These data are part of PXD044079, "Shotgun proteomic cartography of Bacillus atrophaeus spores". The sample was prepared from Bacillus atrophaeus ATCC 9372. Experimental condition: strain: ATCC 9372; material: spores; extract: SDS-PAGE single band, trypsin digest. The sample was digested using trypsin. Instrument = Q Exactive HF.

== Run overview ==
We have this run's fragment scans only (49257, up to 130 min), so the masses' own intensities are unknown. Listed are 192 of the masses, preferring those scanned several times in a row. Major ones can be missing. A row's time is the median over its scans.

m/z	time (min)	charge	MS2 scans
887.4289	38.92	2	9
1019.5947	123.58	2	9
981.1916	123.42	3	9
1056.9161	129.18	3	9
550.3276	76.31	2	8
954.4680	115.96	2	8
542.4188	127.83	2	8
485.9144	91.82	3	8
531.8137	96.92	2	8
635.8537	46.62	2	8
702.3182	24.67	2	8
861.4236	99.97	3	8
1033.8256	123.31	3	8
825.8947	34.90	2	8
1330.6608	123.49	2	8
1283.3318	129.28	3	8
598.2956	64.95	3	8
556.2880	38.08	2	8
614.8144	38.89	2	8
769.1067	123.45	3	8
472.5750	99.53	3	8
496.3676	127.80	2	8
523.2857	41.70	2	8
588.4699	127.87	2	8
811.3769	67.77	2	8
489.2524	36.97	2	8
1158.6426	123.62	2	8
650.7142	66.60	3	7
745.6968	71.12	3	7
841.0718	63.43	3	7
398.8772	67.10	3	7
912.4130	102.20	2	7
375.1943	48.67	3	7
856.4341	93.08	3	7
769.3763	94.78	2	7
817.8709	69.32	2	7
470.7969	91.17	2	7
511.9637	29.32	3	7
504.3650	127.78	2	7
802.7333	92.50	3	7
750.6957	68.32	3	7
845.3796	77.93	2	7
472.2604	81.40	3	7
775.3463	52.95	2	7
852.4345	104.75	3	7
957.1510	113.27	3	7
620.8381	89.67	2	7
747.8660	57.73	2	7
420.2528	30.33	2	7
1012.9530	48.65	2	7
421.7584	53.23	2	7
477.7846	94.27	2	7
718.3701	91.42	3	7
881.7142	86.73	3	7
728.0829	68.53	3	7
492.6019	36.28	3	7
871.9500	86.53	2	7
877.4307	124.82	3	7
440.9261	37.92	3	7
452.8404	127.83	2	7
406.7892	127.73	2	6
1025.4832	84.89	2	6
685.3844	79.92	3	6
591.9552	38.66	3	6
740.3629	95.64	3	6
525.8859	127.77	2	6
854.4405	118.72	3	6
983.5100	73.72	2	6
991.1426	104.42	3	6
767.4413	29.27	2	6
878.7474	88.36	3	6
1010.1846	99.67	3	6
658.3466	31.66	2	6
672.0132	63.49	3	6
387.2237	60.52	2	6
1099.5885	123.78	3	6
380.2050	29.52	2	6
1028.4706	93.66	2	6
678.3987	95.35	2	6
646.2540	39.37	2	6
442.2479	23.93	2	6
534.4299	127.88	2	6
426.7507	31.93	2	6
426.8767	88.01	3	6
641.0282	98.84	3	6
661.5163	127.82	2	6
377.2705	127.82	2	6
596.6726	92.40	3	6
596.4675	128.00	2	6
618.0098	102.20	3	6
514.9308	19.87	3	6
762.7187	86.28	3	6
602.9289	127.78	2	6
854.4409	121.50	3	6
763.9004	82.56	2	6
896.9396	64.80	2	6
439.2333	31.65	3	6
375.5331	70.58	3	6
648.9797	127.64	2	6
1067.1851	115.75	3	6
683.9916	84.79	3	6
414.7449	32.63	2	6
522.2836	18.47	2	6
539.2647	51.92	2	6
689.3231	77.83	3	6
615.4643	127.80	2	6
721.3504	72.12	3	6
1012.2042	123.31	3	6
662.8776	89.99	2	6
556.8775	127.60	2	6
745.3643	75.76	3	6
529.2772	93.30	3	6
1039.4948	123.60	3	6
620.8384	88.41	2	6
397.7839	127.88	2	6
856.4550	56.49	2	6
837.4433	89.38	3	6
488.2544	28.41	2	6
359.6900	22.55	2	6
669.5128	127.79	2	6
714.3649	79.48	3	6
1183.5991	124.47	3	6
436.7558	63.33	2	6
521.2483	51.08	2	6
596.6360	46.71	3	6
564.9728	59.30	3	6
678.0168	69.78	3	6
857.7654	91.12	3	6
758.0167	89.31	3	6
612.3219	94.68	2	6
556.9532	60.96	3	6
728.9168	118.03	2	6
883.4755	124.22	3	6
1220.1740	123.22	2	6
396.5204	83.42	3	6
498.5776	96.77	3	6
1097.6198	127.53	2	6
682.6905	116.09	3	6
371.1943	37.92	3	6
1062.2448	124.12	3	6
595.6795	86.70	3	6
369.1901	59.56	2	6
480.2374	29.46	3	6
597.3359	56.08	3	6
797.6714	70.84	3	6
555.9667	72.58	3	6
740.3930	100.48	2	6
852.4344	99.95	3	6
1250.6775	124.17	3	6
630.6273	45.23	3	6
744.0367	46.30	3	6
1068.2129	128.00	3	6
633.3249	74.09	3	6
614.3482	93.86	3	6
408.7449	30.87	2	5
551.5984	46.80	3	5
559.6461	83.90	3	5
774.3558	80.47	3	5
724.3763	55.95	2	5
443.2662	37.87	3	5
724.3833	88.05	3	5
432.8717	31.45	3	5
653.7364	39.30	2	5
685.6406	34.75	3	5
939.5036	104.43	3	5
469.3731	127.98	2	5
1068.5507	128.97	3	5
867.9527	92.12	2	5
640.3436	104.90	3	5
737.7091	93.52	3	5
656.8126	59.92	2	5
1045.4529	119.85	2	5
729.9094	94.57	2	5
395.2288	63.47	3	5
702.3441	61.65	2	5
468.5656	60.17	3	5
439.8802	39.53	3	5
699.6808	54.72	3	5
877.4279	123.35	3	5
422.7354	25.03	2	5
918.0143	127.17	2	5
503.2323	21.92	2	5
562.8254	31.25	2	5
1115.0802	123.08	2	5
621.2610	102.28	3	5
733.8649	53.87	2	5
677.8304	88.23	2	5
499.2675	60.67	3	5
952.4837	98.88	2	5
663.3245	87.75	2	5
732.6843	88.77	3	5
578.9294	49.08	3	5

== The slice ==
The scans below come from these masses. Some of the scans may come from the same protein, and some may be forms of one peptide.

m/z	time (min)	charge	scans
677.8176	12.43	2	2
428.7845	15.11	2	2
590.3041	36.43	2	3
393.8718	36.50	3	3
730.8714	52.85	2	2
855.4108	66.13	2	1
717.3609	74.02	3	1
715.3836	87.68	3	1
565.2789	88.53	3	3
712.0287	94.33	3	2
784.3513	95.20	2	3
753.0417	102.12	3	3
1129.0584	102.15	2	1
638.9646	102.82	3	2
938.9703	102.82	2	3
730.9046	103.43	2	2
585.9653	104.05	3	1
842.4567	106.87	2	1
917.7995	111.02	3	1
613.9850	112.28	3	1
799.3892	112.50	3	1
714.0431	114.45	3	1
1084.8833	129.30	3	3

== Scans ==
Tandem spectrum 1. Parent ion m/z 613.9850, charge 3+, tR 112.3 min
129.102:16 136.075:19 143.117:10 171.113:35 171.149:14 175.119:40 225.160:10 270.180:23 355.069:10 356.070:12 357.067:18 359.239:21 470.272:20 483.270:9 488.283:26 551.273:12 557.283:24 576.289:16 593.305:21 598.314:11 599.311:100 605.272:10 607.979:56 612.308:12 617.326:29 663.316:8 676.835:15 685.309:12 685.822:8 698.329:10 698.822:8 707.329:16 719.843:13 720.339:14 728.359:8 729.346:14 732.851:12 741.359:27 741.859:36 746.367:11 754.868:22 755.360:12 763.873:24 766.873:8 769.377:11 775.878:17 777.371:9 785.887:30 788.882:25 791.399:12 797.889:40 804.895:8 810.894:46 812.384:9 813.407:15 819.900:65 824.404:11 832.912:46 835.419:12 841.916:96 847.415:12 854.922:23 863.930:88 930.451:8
Possible sequences: none found

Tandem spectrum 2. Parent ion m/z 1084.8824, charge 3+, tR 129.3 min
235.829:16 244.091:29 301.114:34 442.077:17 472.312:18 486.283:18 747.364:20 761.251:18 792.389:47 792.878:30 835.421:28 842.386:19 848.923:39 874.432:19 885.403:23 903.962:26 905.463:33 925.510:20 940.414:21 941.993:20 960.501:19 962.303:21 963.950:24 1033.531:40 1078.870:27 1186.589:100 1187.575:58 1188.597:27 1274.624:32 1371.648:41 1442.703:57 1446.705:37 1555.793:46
Possible sequences:
1) NEGFKELLDTLADHLLANAPESVEEALGQK selected as M+1 (confidence 0.90)
From: Elongation factor Ts (tsf, A0ABM5LWE4)
Peak annotations: 1186.59: y11, 1442.70: y14, 792.39: b14++, 1555.79: y15, 1371.65: y13, 1033.53: b19++, 848.92: b15++, 1446.71: b13, 301.11: b3, 905.46: b16++, 244.09: b2, 1078.87: precursor-NH3+++, 960.50: y9

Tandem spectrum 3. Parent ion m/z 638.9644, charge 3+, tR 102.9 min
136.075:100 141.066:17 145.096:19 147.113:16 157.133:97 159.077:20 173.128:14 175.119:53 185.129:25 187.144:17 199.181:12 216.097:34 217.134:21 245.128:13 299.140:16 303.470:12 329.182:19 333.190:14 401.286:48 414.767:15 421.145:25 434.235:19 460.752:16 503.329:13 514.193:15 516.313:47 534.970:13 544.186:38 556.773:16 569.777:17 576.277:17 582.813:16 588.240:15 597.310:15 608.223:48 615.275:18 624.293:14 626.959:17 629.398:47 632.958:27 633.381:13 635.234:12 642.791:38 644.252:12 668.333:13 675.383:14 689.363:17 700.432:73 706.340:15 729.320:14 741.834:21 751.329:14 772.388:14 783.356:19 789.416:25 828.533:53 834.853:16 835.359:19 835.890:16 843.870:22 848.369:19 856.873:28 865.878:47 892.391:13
Possible sequences:
1) ALTETDGDMDKAIDLLR, carrying a calcium ion in place of two protons (+37.947 Da) at an undetermined site (confidence 0.90)
From: Elongation factor Ts (tsf, A0ABM5LWE4)
Peak annotations: 157.13: a2, 700.43: y6, 828.53: y7, 175.12: y1, 608.22: b11++, 401.29: y3, 865.88: y15++, 629.40: y5, 516.31: y4, 642.79: y11++, 856.87: y15-H2O++, 632.96: precursor-H2O+++, 185.13: b2, 741.83: y13-H2O++, 556.77: y9++, 414.77: y7++, 635.23: b12-NH3++

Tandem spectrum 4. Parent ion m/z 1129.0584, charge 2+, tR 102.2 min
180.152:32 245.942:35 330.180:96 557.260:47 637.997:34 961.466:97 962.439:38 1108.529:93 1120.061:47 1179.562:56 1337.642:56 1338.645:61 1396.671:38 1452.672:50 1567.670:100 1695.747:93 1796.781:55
Possible sequences:
1) FTVLTKDDSAAFGAYLHMGGR (confidence 0.90)
From: Elongation factor Ts (tsf, A0ABM5LWE4)
Peak annotations: 1567.67: y15, 961.47: y9, 330.18: b3-H2O, 1108.53: y10, 1338.65: y13 iso1, 1337.64: y13, 1179.56: y11, 1452.67: y14, 1120.06: precursor-H2O++, 557.26: y5

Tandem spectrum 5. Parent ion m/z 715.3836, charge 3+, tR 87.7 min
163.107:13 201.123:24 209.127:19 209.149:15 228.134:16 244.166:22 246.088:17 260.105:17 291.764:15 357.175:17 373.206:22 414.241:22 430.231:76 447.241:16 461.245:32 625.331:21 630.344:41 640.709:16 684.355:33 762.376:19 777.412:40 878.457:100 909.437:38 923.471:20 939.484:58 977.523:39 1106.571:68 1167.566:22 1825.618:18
Possible sequences:
1) AGTALKPGNEVEVTFSLGPEK (confidence 0.90)
From: non-specific serine/threonine protein kinase (BATR1942_05680, A0ABM5LW62)
Peak annotations: 878.46: y8, 430.23: y4, 1106.57: y10, 939.48: b10, 630.34: y6, 777.41: y7, 977.52: y9, 684.36: b14++, 461.25: b10-H2O++, 201.12: VT internal, 373.21: y3, 625.33: b13-NH3++

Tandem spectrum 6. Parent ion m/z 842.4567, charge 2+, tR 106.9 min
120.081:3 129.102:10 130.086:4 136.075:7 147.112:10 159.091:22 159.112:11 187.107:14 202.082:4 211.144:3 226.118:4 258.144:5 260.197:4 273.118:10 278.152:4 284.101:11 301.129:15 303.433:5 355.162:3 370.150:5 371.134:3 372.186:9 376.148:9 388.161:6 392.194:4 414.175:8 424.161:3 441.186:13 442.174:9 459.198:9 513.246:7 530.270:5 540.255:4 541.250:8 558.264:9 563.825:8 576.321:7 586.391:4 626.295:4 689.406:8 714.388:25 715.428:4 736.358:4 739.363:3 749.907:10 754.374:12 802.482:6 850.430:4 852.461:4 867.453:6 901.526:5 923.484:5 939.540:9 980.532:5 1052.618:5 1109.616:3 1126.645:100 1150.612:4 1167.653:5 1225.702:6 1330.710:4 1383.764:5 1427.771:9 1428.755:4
Possible sequences:
1) WNSAVPQSVENVILK (confidence 0.99)
From: non-specific serine/threonine protein kinase (BATR1942_05680, A0ABM5LW62)
Peak annotations: 1126.65: y10, 159.09: W immonium, 301.13: b2, 187.11: SV internal, 441.19: b4-H2O, 284.10: b2-NH3, 159.11: SV-CO internal, 147.11: y1, 129.10: y1-H2O, 273.12: NSA internal, 372.19: NSAV internal, 558.26: b5, 442.17: b4-NH3, 459.20: b4, 563.83: y10++, 1225.70: y11, 388.16: b3, 370.15: b3-H2O, 1383.76: y13, 530.27: a5, 258.14: SAV internal, 901.53: y8, 130.09: y1-NH3, 540.26: b5-H2O, 715.43: y6, 202.08: NS internal, 226.12: PQ internal, 586.39: y5, 260.20: y2, 1109.62: y10-NH3, 371.13: b3-NH3

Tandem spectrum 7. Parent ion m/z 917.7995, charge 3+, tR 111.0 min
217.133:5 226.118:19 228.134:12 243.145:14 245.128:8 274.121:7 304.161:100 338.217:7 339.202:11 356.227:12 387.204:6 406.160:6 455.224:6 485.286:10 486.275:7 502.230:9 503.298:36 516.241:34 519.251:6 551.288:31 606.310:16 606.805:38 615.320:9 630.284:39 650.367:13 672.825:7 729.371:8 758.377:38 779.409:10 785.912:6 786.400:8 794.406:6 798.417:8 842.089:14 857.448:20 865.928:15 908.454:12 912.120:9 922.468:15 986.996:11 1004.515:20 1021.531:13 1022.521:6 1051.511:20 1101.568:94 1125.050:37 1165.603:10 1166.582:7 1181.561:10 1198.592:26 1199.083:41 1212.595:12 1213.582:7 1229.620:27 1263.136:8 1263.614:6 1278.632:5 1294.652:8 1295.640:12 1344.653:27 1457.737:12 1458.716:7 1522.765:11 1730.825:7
Possible sequences:
1) LNKFFEEIC[Carbamidomethyl]LLDQPFVKNPDER (confidence 0.99)
From: Elongation factor Ts (tsf, A0ABM5LWE4)
Peak annotations: 304.16: y2, 1101.57: y9, 630.28: y5, 758.38: y6, 606.81: y10-NH3++, 1125.05: y18++, 503.30: b4, 516.24: y4, 551.29: y9++, 1229.62: y10, 1344.65: y11, 1198.59: y19++, 857.45: y7, 1051.51: y17++, 1004.52: y8, 226.12: QP internal, 606.31: y10-H2O++, 865.93: y14++, 922.47: y15++, 842.09: y20+++, 243.15: b4-H2O++, 650.37: b5, 1021.53: b8, 1457.74: y12, 228.13: b2, 356.23: b3, 1212.60: y10-NH3, 908.45: b7, 1522.77: b12, 987.00: y16++, 339.20: b3-NH3, 1181.56: b9, 485.29: b4-H2O, 779.41: b6, 502.23: C[Carbamidomethyl]LLD internal, 912.12: precursor-NH3+++, 615.32: y10++, 245.13: PF internal, 1294.65: b10, 729.37: y12++, 274.12: IC[Carbamidomethyl] internal, 672.83: y11++, 338.22: b3-H2O, 486.28: b4-NH3, 406.16: FEE internal, 387.20: IC[Carbamidomethyl]L internal, 455.22: KNPD internal, 785.91: y13++, 217.13: PF-CO internal

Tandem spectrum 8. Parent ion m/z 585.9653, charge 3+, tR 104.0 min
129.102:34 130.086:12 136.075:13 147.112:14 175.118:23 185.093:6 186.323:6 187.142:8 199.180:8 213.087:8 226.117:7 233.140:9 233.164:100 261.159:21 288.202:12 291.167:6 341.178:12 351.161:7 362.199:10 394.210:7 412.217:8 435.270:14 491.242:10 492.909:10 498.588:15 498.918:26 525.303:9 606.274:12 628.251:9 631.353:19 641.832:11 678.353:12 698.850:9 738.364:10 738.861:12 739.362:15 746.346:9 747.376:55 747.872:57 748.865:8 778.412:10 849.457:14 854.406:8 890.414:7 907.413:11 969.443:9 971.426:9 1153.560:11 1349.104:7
Possible sequences:
1) VLRFDFANDNEFIR (confidence 0.99)
From: non-specific serine/threonine protein kinase (BATR1942_05680, A0ABM5LW62)
Peak annotations: 175.12: y1, 631.35: b5, 849.46: b7, 435.27: y3, 288.20: y2, 678.35: y5, 907.41: y7

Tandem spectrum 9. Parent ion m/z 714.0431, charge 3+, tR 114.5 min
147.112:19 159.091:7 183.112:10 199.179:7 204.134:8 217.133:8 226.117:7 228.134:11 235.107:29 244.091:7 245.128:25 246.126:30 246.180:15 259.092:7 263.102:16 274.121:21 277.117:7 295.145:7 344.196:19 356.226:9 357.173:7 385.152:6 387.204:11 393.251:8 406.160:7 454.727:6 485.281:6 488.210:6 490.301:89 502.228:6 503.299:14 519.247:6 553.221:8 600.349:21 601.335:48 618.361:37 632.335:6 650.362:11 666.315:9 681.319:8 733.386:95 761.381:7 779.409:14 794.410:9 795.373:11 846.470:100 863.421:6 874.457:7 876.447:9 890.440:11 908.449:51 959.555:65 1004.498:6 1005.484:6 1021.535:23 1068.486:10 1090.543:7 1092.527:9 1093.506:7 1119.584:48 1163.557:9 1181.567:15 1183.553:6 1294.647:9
Relative to scan 7, the neutral mass is about 611.27 Da lighter. Recurring here: that scan's b3, b4, b5, b6, b7, b8, b9 and b10. Shifted by that mass: that scan's y6 to 147.11 (y1 here), y7 to 246.18 (y2 here), y8 to 393.25 (y3 here), y9 to 490.30 (y4 here), y10 to 618.36 (y5 here).
Possible sequences:
1) LNKFFEEIC[Carbamidomethyl]LLDQPFVK (confidence 0.99)
From: Elongation factor Ts (tsf, A0ABM5LWE4)
Peak annotations: 846.47: y7, 733.39: y6, 490.30: y4, 959.56: y8, 908.45: b7, 1119.58: y9, 601.34: y5-NH3, 618.36: y5, 246.13: IC[Carbamidomethyl]-CO internal, 245.13: PF internal, 1021.54: b8, 274.12: IC[Carbamidomethyl] internal, 147.11: y1, 344.20: PFV internal, 1181.57: b9, 246.18: y2, 779.41: b6, 503.30: b4, 650.36: b5, 387.20: IC[Carbamidomethyl]L internal, 890.44: b7-H2O, 228.13: b2, 1294.65: b10, 356.23: b3, 1163.56: b9-H2O, 217.13: PF-CO internal, 393.25: y3, 277.12: FE internal, 295.15: FF internal, 406.16: FEE internal, 357.17: LDQ internal, 226.12: QP internal, 244.09: DQ internal, 259.09: EE internal, 454.73: b7++, 488.21: DQPF internal, 519.25: FEEI internal, 485.28: b4-H2O, 1004.50: b8-NH3, 502.23: C[Carbamidomethyl]LLD internal

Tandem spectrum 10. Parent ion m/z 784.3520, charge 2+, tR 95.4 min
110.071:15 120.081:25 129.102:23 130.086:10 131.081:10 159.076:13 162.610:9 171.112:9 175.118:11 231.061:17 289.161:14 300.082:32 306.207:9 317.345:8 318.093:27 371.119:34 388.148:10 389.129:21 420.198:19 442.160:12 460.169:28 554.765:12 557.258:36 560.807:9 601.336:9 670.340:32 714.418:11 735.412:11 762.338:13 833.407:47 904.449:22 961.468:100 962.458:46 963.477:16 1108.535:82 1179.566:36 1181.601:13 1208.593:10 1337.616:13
Compared with scan 4, this peptide measures about 689.41 Da lighter. Recurring here: scan 4's y5, y9, y10, y11 and y13.
Possible sequences:
1) DDSAAFGAYLHMGGR (confidence 0.99)
From: Elongation factor Ts (tsf, A0ABM5LWE4)
Peak annotations: 961.47: y9, 1108.54: y10, 833.41: y7, 557.26: y5, 1179.57: y11, 371.12: b4-H2O, 670.34: y6, 300.08: b3-H2O, 460.17: b5, 318.09: b3, 120.08: F immonium, 904.45: y8, 389.13: b4, 420.20: y4, 231.06: b2, 110.07: H immonium, 289.16: y3, 159.08: SA internal, 1337.62: y13, 554.77: y10++, 442.16: b5-H2O, 175.12: y1, 131.08: SA-CO internal

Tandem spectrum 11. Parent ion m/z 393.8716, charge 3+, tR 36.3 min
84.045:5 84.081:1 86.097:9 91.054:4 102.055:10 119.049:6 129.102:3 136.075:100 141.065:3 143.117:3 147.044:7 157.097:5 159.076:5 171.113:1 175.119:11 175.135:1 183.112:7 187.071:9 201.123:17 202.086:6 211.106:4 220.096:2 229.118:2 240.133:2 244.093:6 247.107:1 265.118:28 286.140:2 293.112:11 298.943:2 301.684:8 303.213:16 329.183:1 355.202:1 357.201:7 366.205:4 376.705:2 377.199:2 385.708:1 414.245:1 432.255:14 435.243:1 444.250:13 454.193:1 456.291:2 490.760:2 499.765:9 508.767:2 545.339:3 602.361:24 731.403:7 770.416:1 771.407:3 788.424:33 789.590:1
Possible sequences:
1) YEVGEGIEKR (confidence 0.99)
From: Elongation factor Ts (tsf, A0ABM5LWE4)
Peak annotations: 136.08: Y immonium, 788.42: y7, 265.12: a2, 602.36: y5, 201.12: EV-CO internal, 303.21: y2, 432.26: y3, 444.25: y8++, 175.12: y1, 293.11: b2, 102.06: E immonium, 187.07: GE internal, 86.10: L/I immonium, 499.77: y9-H2O++, 301.68: y5++, 357.20: y6-H2O++, 731.40: y6, 244.09: GEG internal, 157.10: VG internal, 84.05: E-H2O immonium, 159.08: GE-CO internal, 211.11: EV-H2O internal, 366.21: y6++, 129.10: VG-CO internal, 545.34: y4, 143.12: GI-CO internal, 508.77: y9++, 229.12: EV internal, 286.14: EVG internal, 385.71: y7-H2O++, 414.25: y3-H2O, 435.24: y8-H2O++, 84.08: K-NH3 immonium, 770.42: y7-H2O, 171.11: GI internal

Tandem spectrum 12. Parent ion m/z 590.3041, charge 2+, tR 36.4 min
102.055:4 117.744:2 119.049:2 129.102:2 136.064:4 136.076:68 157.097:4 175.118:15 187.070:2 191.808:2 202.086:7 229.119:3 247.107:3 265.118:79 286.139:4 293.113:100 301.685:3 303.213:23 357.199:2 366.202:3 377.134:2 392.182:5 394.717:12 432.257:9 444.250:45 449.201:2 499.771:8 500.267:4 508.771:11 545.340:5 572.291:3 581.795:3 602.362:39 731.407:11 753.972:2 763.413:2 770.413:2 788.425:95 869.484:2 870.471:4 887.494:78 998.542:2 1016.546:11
Same neutral mass as scan 11, at another charge and at about the same time. The peaks in common include that scan's y4, y5, y5++, y6, y6++, y7, y8++ and y9++.
Possible sequences:
1) YEVGEGIEKR (confidence 0.99)
From: Elongation factor Ts (tsf, A0ABM5LWE4)
Peak annotations: 293.11: b2, 788.43: y7, 265.12: a2, 887.49: y8, 136.08: Y immonium, 444.25: y8++, 602.36: y5, 303.21: y2, 175.12: y1, 394.72: y7++, 731.41: y6, 508.77: y9++, 432.26: y3, 499.77: y9-H2O++, 392.18: b3, 545.34: y4, 102.06: E immonium, 870.47: y8-NH3, 286.14: EVG internal, 157.10: VG internal, 581.80: precursor-NH3++, 366.20: y6++, 301.69: y5++, 229.12: EV internal, 187.07: GE internal, 869.48: y8-H2O, 357.20: y6-H2O++, 770.41: y7-H2O, 129.10: VG-CO internal, 449.20: b4

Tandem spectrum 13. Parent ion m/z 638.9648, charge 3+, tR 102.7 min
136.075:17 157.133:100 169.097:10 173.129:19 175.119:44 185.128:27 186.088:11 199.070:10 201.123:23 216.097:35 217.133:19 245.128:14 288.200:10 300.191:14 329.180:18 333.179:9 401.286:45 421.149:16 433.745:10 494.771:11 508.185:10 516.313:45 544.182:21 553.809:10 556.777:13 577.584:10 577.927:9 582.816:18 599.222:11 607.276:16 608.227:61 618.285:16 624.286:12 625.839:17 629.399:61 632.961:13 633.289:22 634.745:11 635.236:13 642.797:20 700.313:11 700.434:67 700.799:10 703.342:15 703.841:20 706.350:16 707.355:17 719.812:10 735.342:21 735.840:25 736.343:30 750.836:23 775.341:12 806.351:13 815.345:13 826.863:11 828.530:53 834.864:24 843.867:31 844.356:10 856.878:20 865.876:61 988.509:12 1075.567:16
Same precursor as scan 3 and at about the same time. Shared peaks include that scan's y3, y4, y5, y6, y7, y9++, y11++ and y15++.
Possible sequences:
1) ALTETDGDMDKAIDLLR with a calcium ion in place of two protons (+37.947 Da); the site is not settled (confidence 0.90)
From: Elongation factor Ts (tsf, A0ABM5LWE4)
Peak annotations: 157.13: a2, 700.43: y6, 865.88: y15++, 629.40: y5, 608.23: b11++, 828.53: y7, 516.31: y4, 401.29: y3, 175.12: y1, 185.13: b2, 750.84: y13++, 633.29: precursor-NH3+++, 856.88: y15-H2O++, 642.80: y11++, 635.24: b12-NH3++, 815.35: y14++, 806.35: y14-H2O++, 632.96: precursor-H2O+++, 556.78: y9++, 599.22: b11-H2O++, 634.75: b12-H2O++, 700.31: y12++, 288.20: y2

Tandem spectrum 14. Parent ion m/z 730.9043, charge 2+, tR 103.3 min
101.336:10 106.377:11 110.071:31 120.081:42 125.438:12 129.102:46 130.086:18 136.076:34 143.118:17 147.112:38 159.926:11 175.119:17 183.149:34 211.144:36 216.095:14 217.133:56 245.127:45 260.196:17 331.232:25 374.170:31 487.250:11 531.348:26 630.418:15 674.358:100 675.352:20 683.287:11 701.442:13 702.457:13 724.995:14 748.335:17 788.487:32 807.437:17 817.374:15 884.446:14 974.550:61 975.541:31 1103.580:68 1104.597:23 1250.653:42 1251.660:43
Possible sequences:
1) IPFEGESAVSIALK (confidence 0.99)
From: non-specific serine/threonine protein kinase (BATR1942_05680, A0ABM5LW62)
Peak annotations: 674.36: y13++, 1103.58: y11, 974.55: y10, 217.13: PF-CO internal, 129.10: y1-H2O, 245.13: PF internal, 1251.66: y12 iso1, 120.08: F immonium, 1250.65: y12, 147.11: y1, 211.14: b2, 183.15: a2, 788.49: y8, 374.17: PFE internal, 531.35: y5, 331.23: y3, 130.09: y1-NH3, 260.20: y2, 630.42: y6, 701.44: y7, 487.25: b4

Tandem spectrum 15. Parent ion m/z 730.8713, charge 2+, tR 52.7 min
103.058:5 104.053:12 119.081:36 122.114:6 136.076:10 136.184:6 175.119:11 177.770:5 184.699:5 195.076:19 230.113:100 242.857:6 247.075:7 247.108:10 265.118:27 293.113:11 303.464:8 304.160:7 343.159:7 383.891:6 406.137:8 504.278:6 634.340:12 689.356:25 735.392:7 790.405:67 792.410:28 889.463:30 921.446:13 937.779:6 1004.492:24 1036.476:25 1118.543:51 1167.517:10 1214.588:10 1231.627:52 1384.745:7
Possible sequences:
1) TQLNDVTGQTVER (confidence 0.99)
From: non-specific serine/threonine protein kinase (BATR1942_05680, A0ABM5LW62)
Peak annotations: 230.11: b2, 790.41: y7, 1231.63: y11, 1118.54: y10, 889.46: y8, 689.36: y6, 1004.49: y9, 175.12: y1, 1214.59: y11-NH3, 343.16: LND internal, 304.16: y2, 504.28: y4
Likely interfering peptide: EYMDEGTSGTLEK, charge 2, m/z 730.32; its peaks: 293.11: b2, 634.34: y6, 735.39: y7, 792.41: y8, 921.45: y9, 1036.48: y10, 1167.52: y11

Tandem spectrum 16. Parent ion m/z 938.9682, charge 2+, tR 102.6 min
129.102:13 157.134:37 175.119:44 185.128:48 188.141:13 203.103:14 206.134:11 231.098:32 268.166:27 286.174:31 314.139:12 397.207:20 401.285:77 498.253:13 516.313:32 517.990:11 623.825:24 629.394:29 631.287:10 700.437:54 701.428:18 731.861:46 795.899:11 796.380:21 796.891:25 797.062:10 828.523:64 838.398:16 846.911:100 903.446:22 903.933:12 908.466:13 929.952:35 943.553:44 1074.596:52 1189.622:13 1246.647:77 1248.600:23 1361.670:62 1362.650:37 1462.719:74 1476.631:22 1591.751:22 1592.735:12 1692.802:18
Relative to scan 3, the neutral mass is about 37.95 Da lighter. The peaks in common include that scan's b2, y1, y3, y4, y5, y6 and y7. Shifted by that mass, divided by the ion's charge: scan 3's y11++ to 623.83, y15++ to 846.91.
Possible sequences:
1) ALTETDGDMDKAIDLLR (confidence 0.99)
From: Elongation factor Ts (tsf, A0ABM5LWE4)
Peak annotations: 846.91: y15++, 401.29: y3, 1246.65: y11, 1462.72: y13, 828.52: y7, 1361.67: y12, 700.44: y6, 1074.60: y9, 185.13: b2, 731.86: y13++, 175.12: y1, 943.55: y8, 157.13: a2, 929.95: precursor-H2O++, 231.10: TE internal, 516.31: y4, 286.17: b3, 629.39: y5, 268.17: b3-H2O, 623.83: y11++, 903.45: y16++, 1591.75: y14, 1476.63: b14, 796.38: y14++, 397.21: b4-H2O, 1692.80: y15, 838.40: y15-NH3++, 203.10: TE-CO internal, 498.25: b5-H2O, 1189.62: y10, 631.29: b6

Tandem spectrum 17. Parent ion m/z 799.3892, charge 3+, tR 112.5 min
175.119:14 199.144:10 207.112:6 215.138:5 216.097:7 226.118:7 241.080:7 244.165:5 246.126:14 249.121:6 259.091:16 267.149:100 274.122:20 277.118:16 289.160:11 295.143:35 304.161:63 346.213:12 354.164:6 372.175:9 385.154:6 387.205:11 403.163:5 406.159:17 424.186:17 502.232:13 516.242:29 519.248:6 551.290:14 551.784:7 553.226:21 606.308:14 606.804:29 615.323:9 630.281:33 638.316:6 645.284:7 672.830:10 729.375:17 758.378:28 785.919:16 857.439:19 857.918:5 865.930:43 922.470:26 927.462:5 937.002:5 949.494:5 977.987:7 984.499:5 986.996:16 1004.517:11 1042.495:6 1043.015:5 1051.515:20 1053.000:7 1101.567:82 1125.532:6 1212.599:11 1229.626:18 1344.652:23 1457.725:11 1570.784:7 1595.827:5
Compared with scan 7, the neutral mass is about 355.23 Da lighter. Recurring here: scan 7's y11++, y12, y12++, y13++, y14++, y15++, y16++ and y17++. Shifted by that mass: scan 7's b5 to 295.14 (b2 here), b6 to 424.19 (b3 here), b7 to 553.23 (b4 here).
Possible sequences:
1) FFEEIC[Carbamidomethyl]LLDQPFVKNPDER (confidence 0.99)
From: Elongation factor Ts (tsf, A0ABM5LWE4)
Peak annotations: 267.15: a2, 1101.57: y9, 304.16: y2, 865.93: y14++, 295.14: b2, 630.28: y5, 516.24: y4, 606.80: y10-NH3++, 758.38: y6, 922.47: y15++, 1344.65: y11, 553.23: b4, 1051.52: y17++, 274.12: IC[Carbamidomethyl] internal, 857.44: y7, 1229.63: y10, 424.19: b3, 406.16: FEE internal, 729.38: y12++, 785.92: y13++, 277.12: FE internal, 259.09: EE internal, 987.00: y16++, 246.13: IC[Carbamidomethyl]-CO internal, 175.12: y1, 606.31: y10-H2O++, 551.29: y9++, 502.23: C[Carbamidomethyl]LLD internal, 1004.52: y8, 1212.60: y10-NH3, 387.21: IC[Carbamidomethyl]L internal, 1457.73: y12, 672.83: y11++, 615.32: y10++, 372.18: EEI internal, 977.99: y16-H2O++, 226.12: QP internal, 241.08: EE-H2O internal, 385.15: EIC[Carbamidomethyl]-H2O internal, 519.25: FEEI internal, 354.16: EEI-H2O internal, 249.12: FE-CO internal, 403.16: EIC[Carbamidomethyl] internal

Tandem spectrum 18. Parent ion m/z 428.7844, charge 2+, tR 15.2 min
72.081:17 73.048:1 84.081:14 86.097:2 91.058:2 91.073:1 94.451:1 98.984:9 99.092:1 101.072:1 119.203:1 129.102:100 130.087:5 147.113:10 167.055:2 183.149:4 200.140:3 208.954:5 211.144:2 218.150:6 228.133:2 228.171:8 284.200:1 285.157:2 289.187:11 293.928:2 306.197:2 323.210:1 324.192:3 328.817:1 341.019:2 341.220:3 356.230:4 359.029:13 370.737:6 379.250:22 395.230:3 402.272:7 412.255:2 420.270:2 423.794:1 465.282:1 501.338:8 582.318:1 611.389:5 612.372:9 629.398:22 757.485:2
Possible sequences:
1) VKQVIAAK (confidence 0.99)
From: Elongation factor Ts (tsf, A0ABM5LWE4)
Peak annotations: 129.10: y1-H2O, 629.40: y6, 379.25: y7++, 72.08: V immonium, 84.08: K-NH3 immonium, 289.19: y3, 147.11: y1, 612.37: y6-NH3, 501.34: y5, 228.17: b2, 402.27: y4, 370.74: y7-NH3++, 218.15: y2, 130.09: y1-NH3, 356.23: b3, 200.14: y2-H2O, 341.22: QVI internal, 86.10: L/I immonium, 228.13: QV internal, 420.27: precursor-NH3++, 211.14: b2-NH3, 412.26: QVIA internal, 101.07: Q immonium

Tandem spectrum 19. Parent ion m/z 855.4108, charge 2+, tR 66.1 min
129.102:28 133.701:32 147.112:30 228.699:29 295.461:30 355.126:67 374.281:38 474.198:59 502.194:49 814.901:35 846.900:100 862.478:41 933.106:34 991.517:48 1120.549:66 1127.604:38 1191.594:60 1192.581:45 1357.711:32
Possible sequences:
1) QENFAEEVM[Oxidation]NQVKK (confidence 0.90)
From: Elongation factor Ts (tsf, A0ABM5LWE4)
Peak annotations: 846.90: precursor-NH3++, 355.13: b3-NH3, 1120.55: y9, 1191.59: y10, 502.19: b4-NH3, 991.52: y8, 862.48: y7, 1127.60: y10-CH4SO, 374.28: y3, 147.11: y1, 129.10: y1-H2O

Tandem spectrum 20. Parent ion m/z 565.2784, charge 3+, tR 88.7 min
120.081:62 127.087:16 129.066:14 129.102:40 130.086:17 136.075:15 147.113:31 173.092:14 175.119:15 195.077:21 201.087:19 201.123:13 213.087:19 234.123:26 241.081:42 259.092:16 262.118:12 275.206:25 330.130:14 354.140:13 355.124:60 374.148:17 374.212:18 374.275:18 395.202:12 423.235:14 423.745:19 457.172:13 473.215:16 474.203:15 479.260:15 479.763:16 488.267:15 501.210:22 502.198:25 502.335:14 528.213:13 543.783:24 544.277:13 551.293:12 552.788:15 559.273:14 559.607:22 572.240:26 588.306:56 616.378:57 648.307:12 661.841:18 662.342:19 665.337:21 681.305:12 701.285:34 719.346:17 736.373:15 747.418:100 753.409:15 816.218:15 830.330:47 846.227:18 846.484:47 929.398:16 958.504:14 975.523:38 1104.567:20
Compared with scan 19, the neutral mass is about 15.99 Da lighter. Recurring here: scan 19's y1 and y3. Moved by the same mass: scan 19's y7 to 846.48, y8 to 975.52, y9 to 1104.57.
Possible sequences:
1) QENFAEEVMNQVKK (confidence 0.99)
From: Elongation factor Ts (tsf, A0ABM5LWE4)
Peak annotations: 747.42: y6, 120.08: F immonium, 355.12: b3-NH3, 616.38: y5, 588.31: y10++, 830.33: b7-H2O, 846.48: y7, 241.08: b2-NH3, 129.10: y1-H2O, 975.52: y8, 701.29: b6-H2O, 147.11: y1, 572.24: b5-H2O, 234.12: NF-CO internal, 275.21: y2, 543.78: y9-H2O++, 559.61: precursor-NH3+++, 501.21: b4-H2O, 1104.57: y9, 201.09: AE internal, 662.34: y11++ iso1, 423.75: y7++, 374.21: y6++, 661.84: y11++, 374.28: y3, 130.09: y1-NH3, 374.15: MNQ internal, 473.22: VMNQ internal, 929.40: b8-H2O, 259.09: EE internal, 479.76: y8-H2O++ iso1, 479.26: y8-H2O++, 488.27: y8++, 474.20: EVMN internal, 552.79: y9++, 958.50: y8-NH3, 559.27: precursor-H2O+++, 173.09: AE-CO internal, 330.13: AEE internal, 502.34: y4, 544.28: y9-NH3++, 354.14: b3-H2O, 262.12: NF internal

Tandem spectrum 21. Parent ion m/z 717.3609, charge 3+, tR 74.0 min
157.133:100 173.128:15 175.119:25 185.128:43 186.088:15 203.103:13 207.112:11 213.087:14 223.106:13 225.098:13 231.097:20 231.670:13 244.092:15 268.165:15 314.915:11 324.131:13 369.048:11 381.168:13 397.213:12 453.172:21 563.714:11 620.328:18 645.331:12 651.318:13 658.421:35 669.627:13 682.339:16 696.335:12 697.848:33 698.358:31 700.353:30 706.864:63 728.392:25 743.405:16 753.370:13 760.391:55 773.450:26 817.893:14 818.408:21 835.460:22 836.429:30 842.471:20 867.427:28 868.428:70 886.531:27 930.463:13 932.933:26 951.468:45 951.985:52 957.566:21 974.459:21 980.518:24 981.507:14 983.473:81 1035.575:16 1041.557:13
Compared with scan 16, the neutral mass is about 273.14 Da heavier. Recurring here: that scan's b2. Shifted by that mass, divided by the ion's charge: that scan's y11++ to 760.39 (y13++ here), y13++ to 868.43 (y15++ here), y15++ to 983.47 (y17++ here).
Possible sequences:
1) ALTETDGDM[Oxidation]DKAIDLLREK (confidence 0.90)
From: Elongation factor Ts (tsf, A0ABM5LWE4)
Peak annotations: 157.13: a2, 983.47: y17++, 868.43: y15++, 760.39: y13++, 951.47: y17-CH4SO++, 185.13: b2, 658.42: y5, 836.43: y15-CH4SO++, 886.53: y7, 773.45: y6, 728.39: y13-CH4SO++, 957.57: y8, 974.46: y17-H2O++, 268.17: b3-H2O

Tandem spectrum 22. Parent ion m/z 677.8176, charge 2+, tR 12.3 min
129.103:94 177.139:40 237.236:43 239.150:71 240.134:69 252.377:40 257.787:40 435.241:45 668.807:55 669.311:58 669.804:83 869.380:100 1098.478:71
Possible sequences:
1) QKTGAGMMDC[Carbamidomethyl]KK (confidence 0.90)
From: Elongation factor Ts (tsf, A0ABM5LWE4)
Peak annotations: 869.38: y7, 129.10: y1-H2O, 239.15: b2-H2O, 1098.48: y10, 240.13: b2-NH3, 669.31: precursor-NH3++, 668.81: precursor-H2O++, 435.24: y3

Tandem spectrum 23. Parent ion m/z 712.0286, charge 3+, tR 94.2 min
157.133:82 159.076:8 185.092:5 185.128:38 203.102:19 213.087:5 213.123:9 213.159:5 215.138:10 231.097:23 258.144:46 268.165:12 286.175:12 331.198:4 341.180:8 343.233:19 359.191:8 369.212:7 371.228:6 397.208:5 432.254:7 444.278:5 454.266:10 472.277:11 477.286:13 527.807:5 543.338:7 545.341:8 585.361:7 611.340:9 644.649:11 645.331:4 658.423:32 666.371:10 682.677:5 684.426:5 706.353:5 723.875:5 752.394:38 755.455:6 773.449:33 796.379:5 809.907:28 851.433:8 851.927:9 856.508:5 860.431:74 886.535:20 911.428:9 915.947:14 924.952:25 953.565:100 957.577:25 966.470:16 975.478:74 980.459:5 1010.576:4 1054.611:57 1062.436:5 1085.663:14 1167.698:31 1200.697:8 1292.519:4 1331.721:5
Relative to scan 21, this peptide measures about 16.00 Da lighter. Shared peaks include scan 21's b2, y5, y6, y7 and y8. Shifted by that mass, divided by the ion's charge: scan 21's y13++ to 752.39, y15++ to 860.43, y17++ to 975.48.
Possible sequences:
1) ALTETDGDMDKAIDLLREK (confidence 0.99)
From: Elongation factor Ts (tsf, A0ABM5LWE4)
Peak annotations: 157.13: a2, 975.48: y17++, 860.43: y15++, 258.14: y2-H2O, 752.39: y13++, 185.13: b2, 773.45: y6, 658.42: y5, 809.91: y14++, 924.95: y16++, 957.58: y8, 231.10: TE internal, 886.54: y7, 203.10: TE-CO internal, 966.47: y17-H2O++, 915.95: y16-H2O++, 1085.66: y9, 268.17: b3-H2O, 286.18: b3, 666.37: y11++, 215.14: LT internal, 851.93: y15-H2O++ iso1, 1200.70: y10, 851.43: y15-H2O++, 545.34: y4, 543.34: y9++, 432.25: y3, 1331.72: y11, 397.21: b4-H2O, 213.09: TE-H2O internal, 706.35: precursor-NH3+++, 723.88: y12++
Likely interfering peptide: TGVITPTAVLEPVK, charge 2, m/z 712.92; its peaks: 159.08: b2, 343.23: y3, 371.23: b4, 472.28: b5, 585.36: y5, 684.43: y6, 856.51: y8, 953.57: b10, 1054.61: y10, 1167.70: y11

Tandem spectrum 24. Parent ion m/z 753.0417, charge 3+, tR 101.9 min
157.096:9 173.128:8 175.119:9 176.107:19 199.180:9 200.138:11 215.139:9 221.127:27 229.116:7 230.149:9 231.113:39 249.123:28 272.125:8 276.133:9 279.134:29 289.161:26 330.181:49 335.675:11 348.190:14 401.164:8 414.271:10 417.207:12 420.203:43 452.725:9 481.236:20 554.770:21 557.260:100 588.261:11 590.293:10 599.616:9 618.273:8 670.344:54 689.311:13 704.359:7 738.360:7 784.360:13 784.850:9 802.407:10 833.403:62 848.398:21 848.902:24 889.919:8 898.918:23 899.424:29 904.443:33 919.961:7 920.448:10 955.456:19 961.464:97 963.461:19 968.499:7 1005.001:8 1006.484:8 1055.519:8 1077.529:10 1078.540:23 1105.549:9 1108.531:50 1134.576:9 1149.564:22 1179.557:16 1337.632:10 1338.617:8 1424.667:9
Same neutral mass as scan 4, in a different charge state and at about the same time. The peaks in common include that scan's y5, y9, y10 and y13.
Possible sequences:
1) FTVLTKDDSAAFGAYLHMGGR (confidence 0.99)
From: Elongation factor Ts (tsf, A0ABM5LWE4)
Peak annotations: 557.26: y5, 961.46: y9, 833.40: y7, 670.34: y6, 1108.53: y10, 330.18: b3-H2O, 420.20: y4, 231.11: b2-H2O, 904.44: y8, 899.42: y17++ iso1, 279.13: y5++, 249.12: b2, 221.13: a2, 289.16: y3, 848.90: y16++ iso1, 898.92: y17++, 1078.54: b10, 554.77: y10++, 848.40: y16++, 481.24: y9++, 955.46: y18++, 348.19: b3, 417.21: y7++, 335.68: y6++, 1337.63: y13, 590.29: y11++, 175.12: y1, 452.73: y8++, 215.14: LT internal, 276.13: AFG internal, 230.15: TK internal, 1005.00: y19++, 1055.52: y20++, 889.92: y17-H2O++

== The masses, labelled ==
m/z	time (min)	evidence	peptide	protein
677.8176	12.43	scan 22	QKTGAGMMDC[Carbamidomethyl]KK	tsf
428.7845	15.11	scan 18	VKQVIAAK	tsf
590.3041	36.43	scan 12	YEVGEGIEKR	tsf
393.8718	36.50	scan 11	YEVGEGIEKR	tsf
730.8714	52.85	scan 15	TQLNDVTGQTVER	non-specific serine/threonine protein kinase (A0ABM5LW62)
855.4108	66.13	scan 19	QENFAEEVM[Oxidation]NQVKK	tsf
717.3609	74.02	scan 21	ALTETDGDM[Oxidation]DKAIDLLREK	tsf
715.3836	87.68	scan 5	AGTALKPGNEVEVTFSLGPEK	non-specific serine/threonine protein kinase (A0ABM5LW62)
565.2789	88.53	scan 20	QENFAEEVMNQVKK	tsf
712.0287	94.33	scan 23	ALTETDGDMDKAIDLLREK	tsf
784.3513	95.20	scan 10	DDSAAFGAYLHMGGR	tsf
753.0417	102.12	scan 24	FTVLTKDDSAAFGAYLHMGGR	tsf
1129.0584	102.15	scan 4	FTVLTKDDSAAFGAYLHMGGR	tsf
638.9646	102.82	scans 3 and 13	ALTETDGDMDKAIDLLR plus a calcium ion in place of two protons (+37.947 Da), site not determined	tsf
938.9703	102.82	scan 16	ALTETDGDMDKAIDLLR	tsf
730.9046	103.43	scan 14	IPFEGESAVSIALK	non-specific serine/threonine protein kinase (A0ABM5LW62)
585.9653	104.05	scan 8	VLRFDFANDNEFIR	non-specific serine/threonine protein kinase (A0ABM5LW62)
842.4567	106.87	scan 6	WNSAVPQSVENVILK	non-specific serine/threonine protein kinase (A0ABM5LW62)
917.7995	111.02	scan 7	LNKFFEEIC[Carbamidomethyl]LLDQPFVKNPDER	tsf
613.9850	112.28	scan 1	unknown	-
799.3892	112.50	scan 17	FFEEIC[Carbamidomethyl]LLDQPFVKNPDER	tsf
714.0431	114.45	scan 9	LNKFFEEIC[Carbamidomethyl]LLDQPFVK	tsf
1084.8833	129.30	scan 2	NEGFKELLDTLADHLLANAPESVEEALGQK selected as M+1	tsf

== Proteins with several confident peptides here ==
- Scans 2, 3, 4, 7, 9, 10, 11, 12, 13, 16, 17, 18, 19, 20, 21, 22, 23 and 24: 12 peptides of Elongation factor Ts (tsf, A0ABM5LWE4). These scans cover residues 13-43, 85-114, 141-161, 231-260 and 270-293 of its 293 residues.
- Scans 5, 6, 8, 14 and 15: 5 peptides of non-specific serine/threonine protein kinase (BATR1942_05680, A0ABM5LW62). These scans cover residues 41-54, 208-221, 233-247, 427-439 and 541-561 of its 646 residues.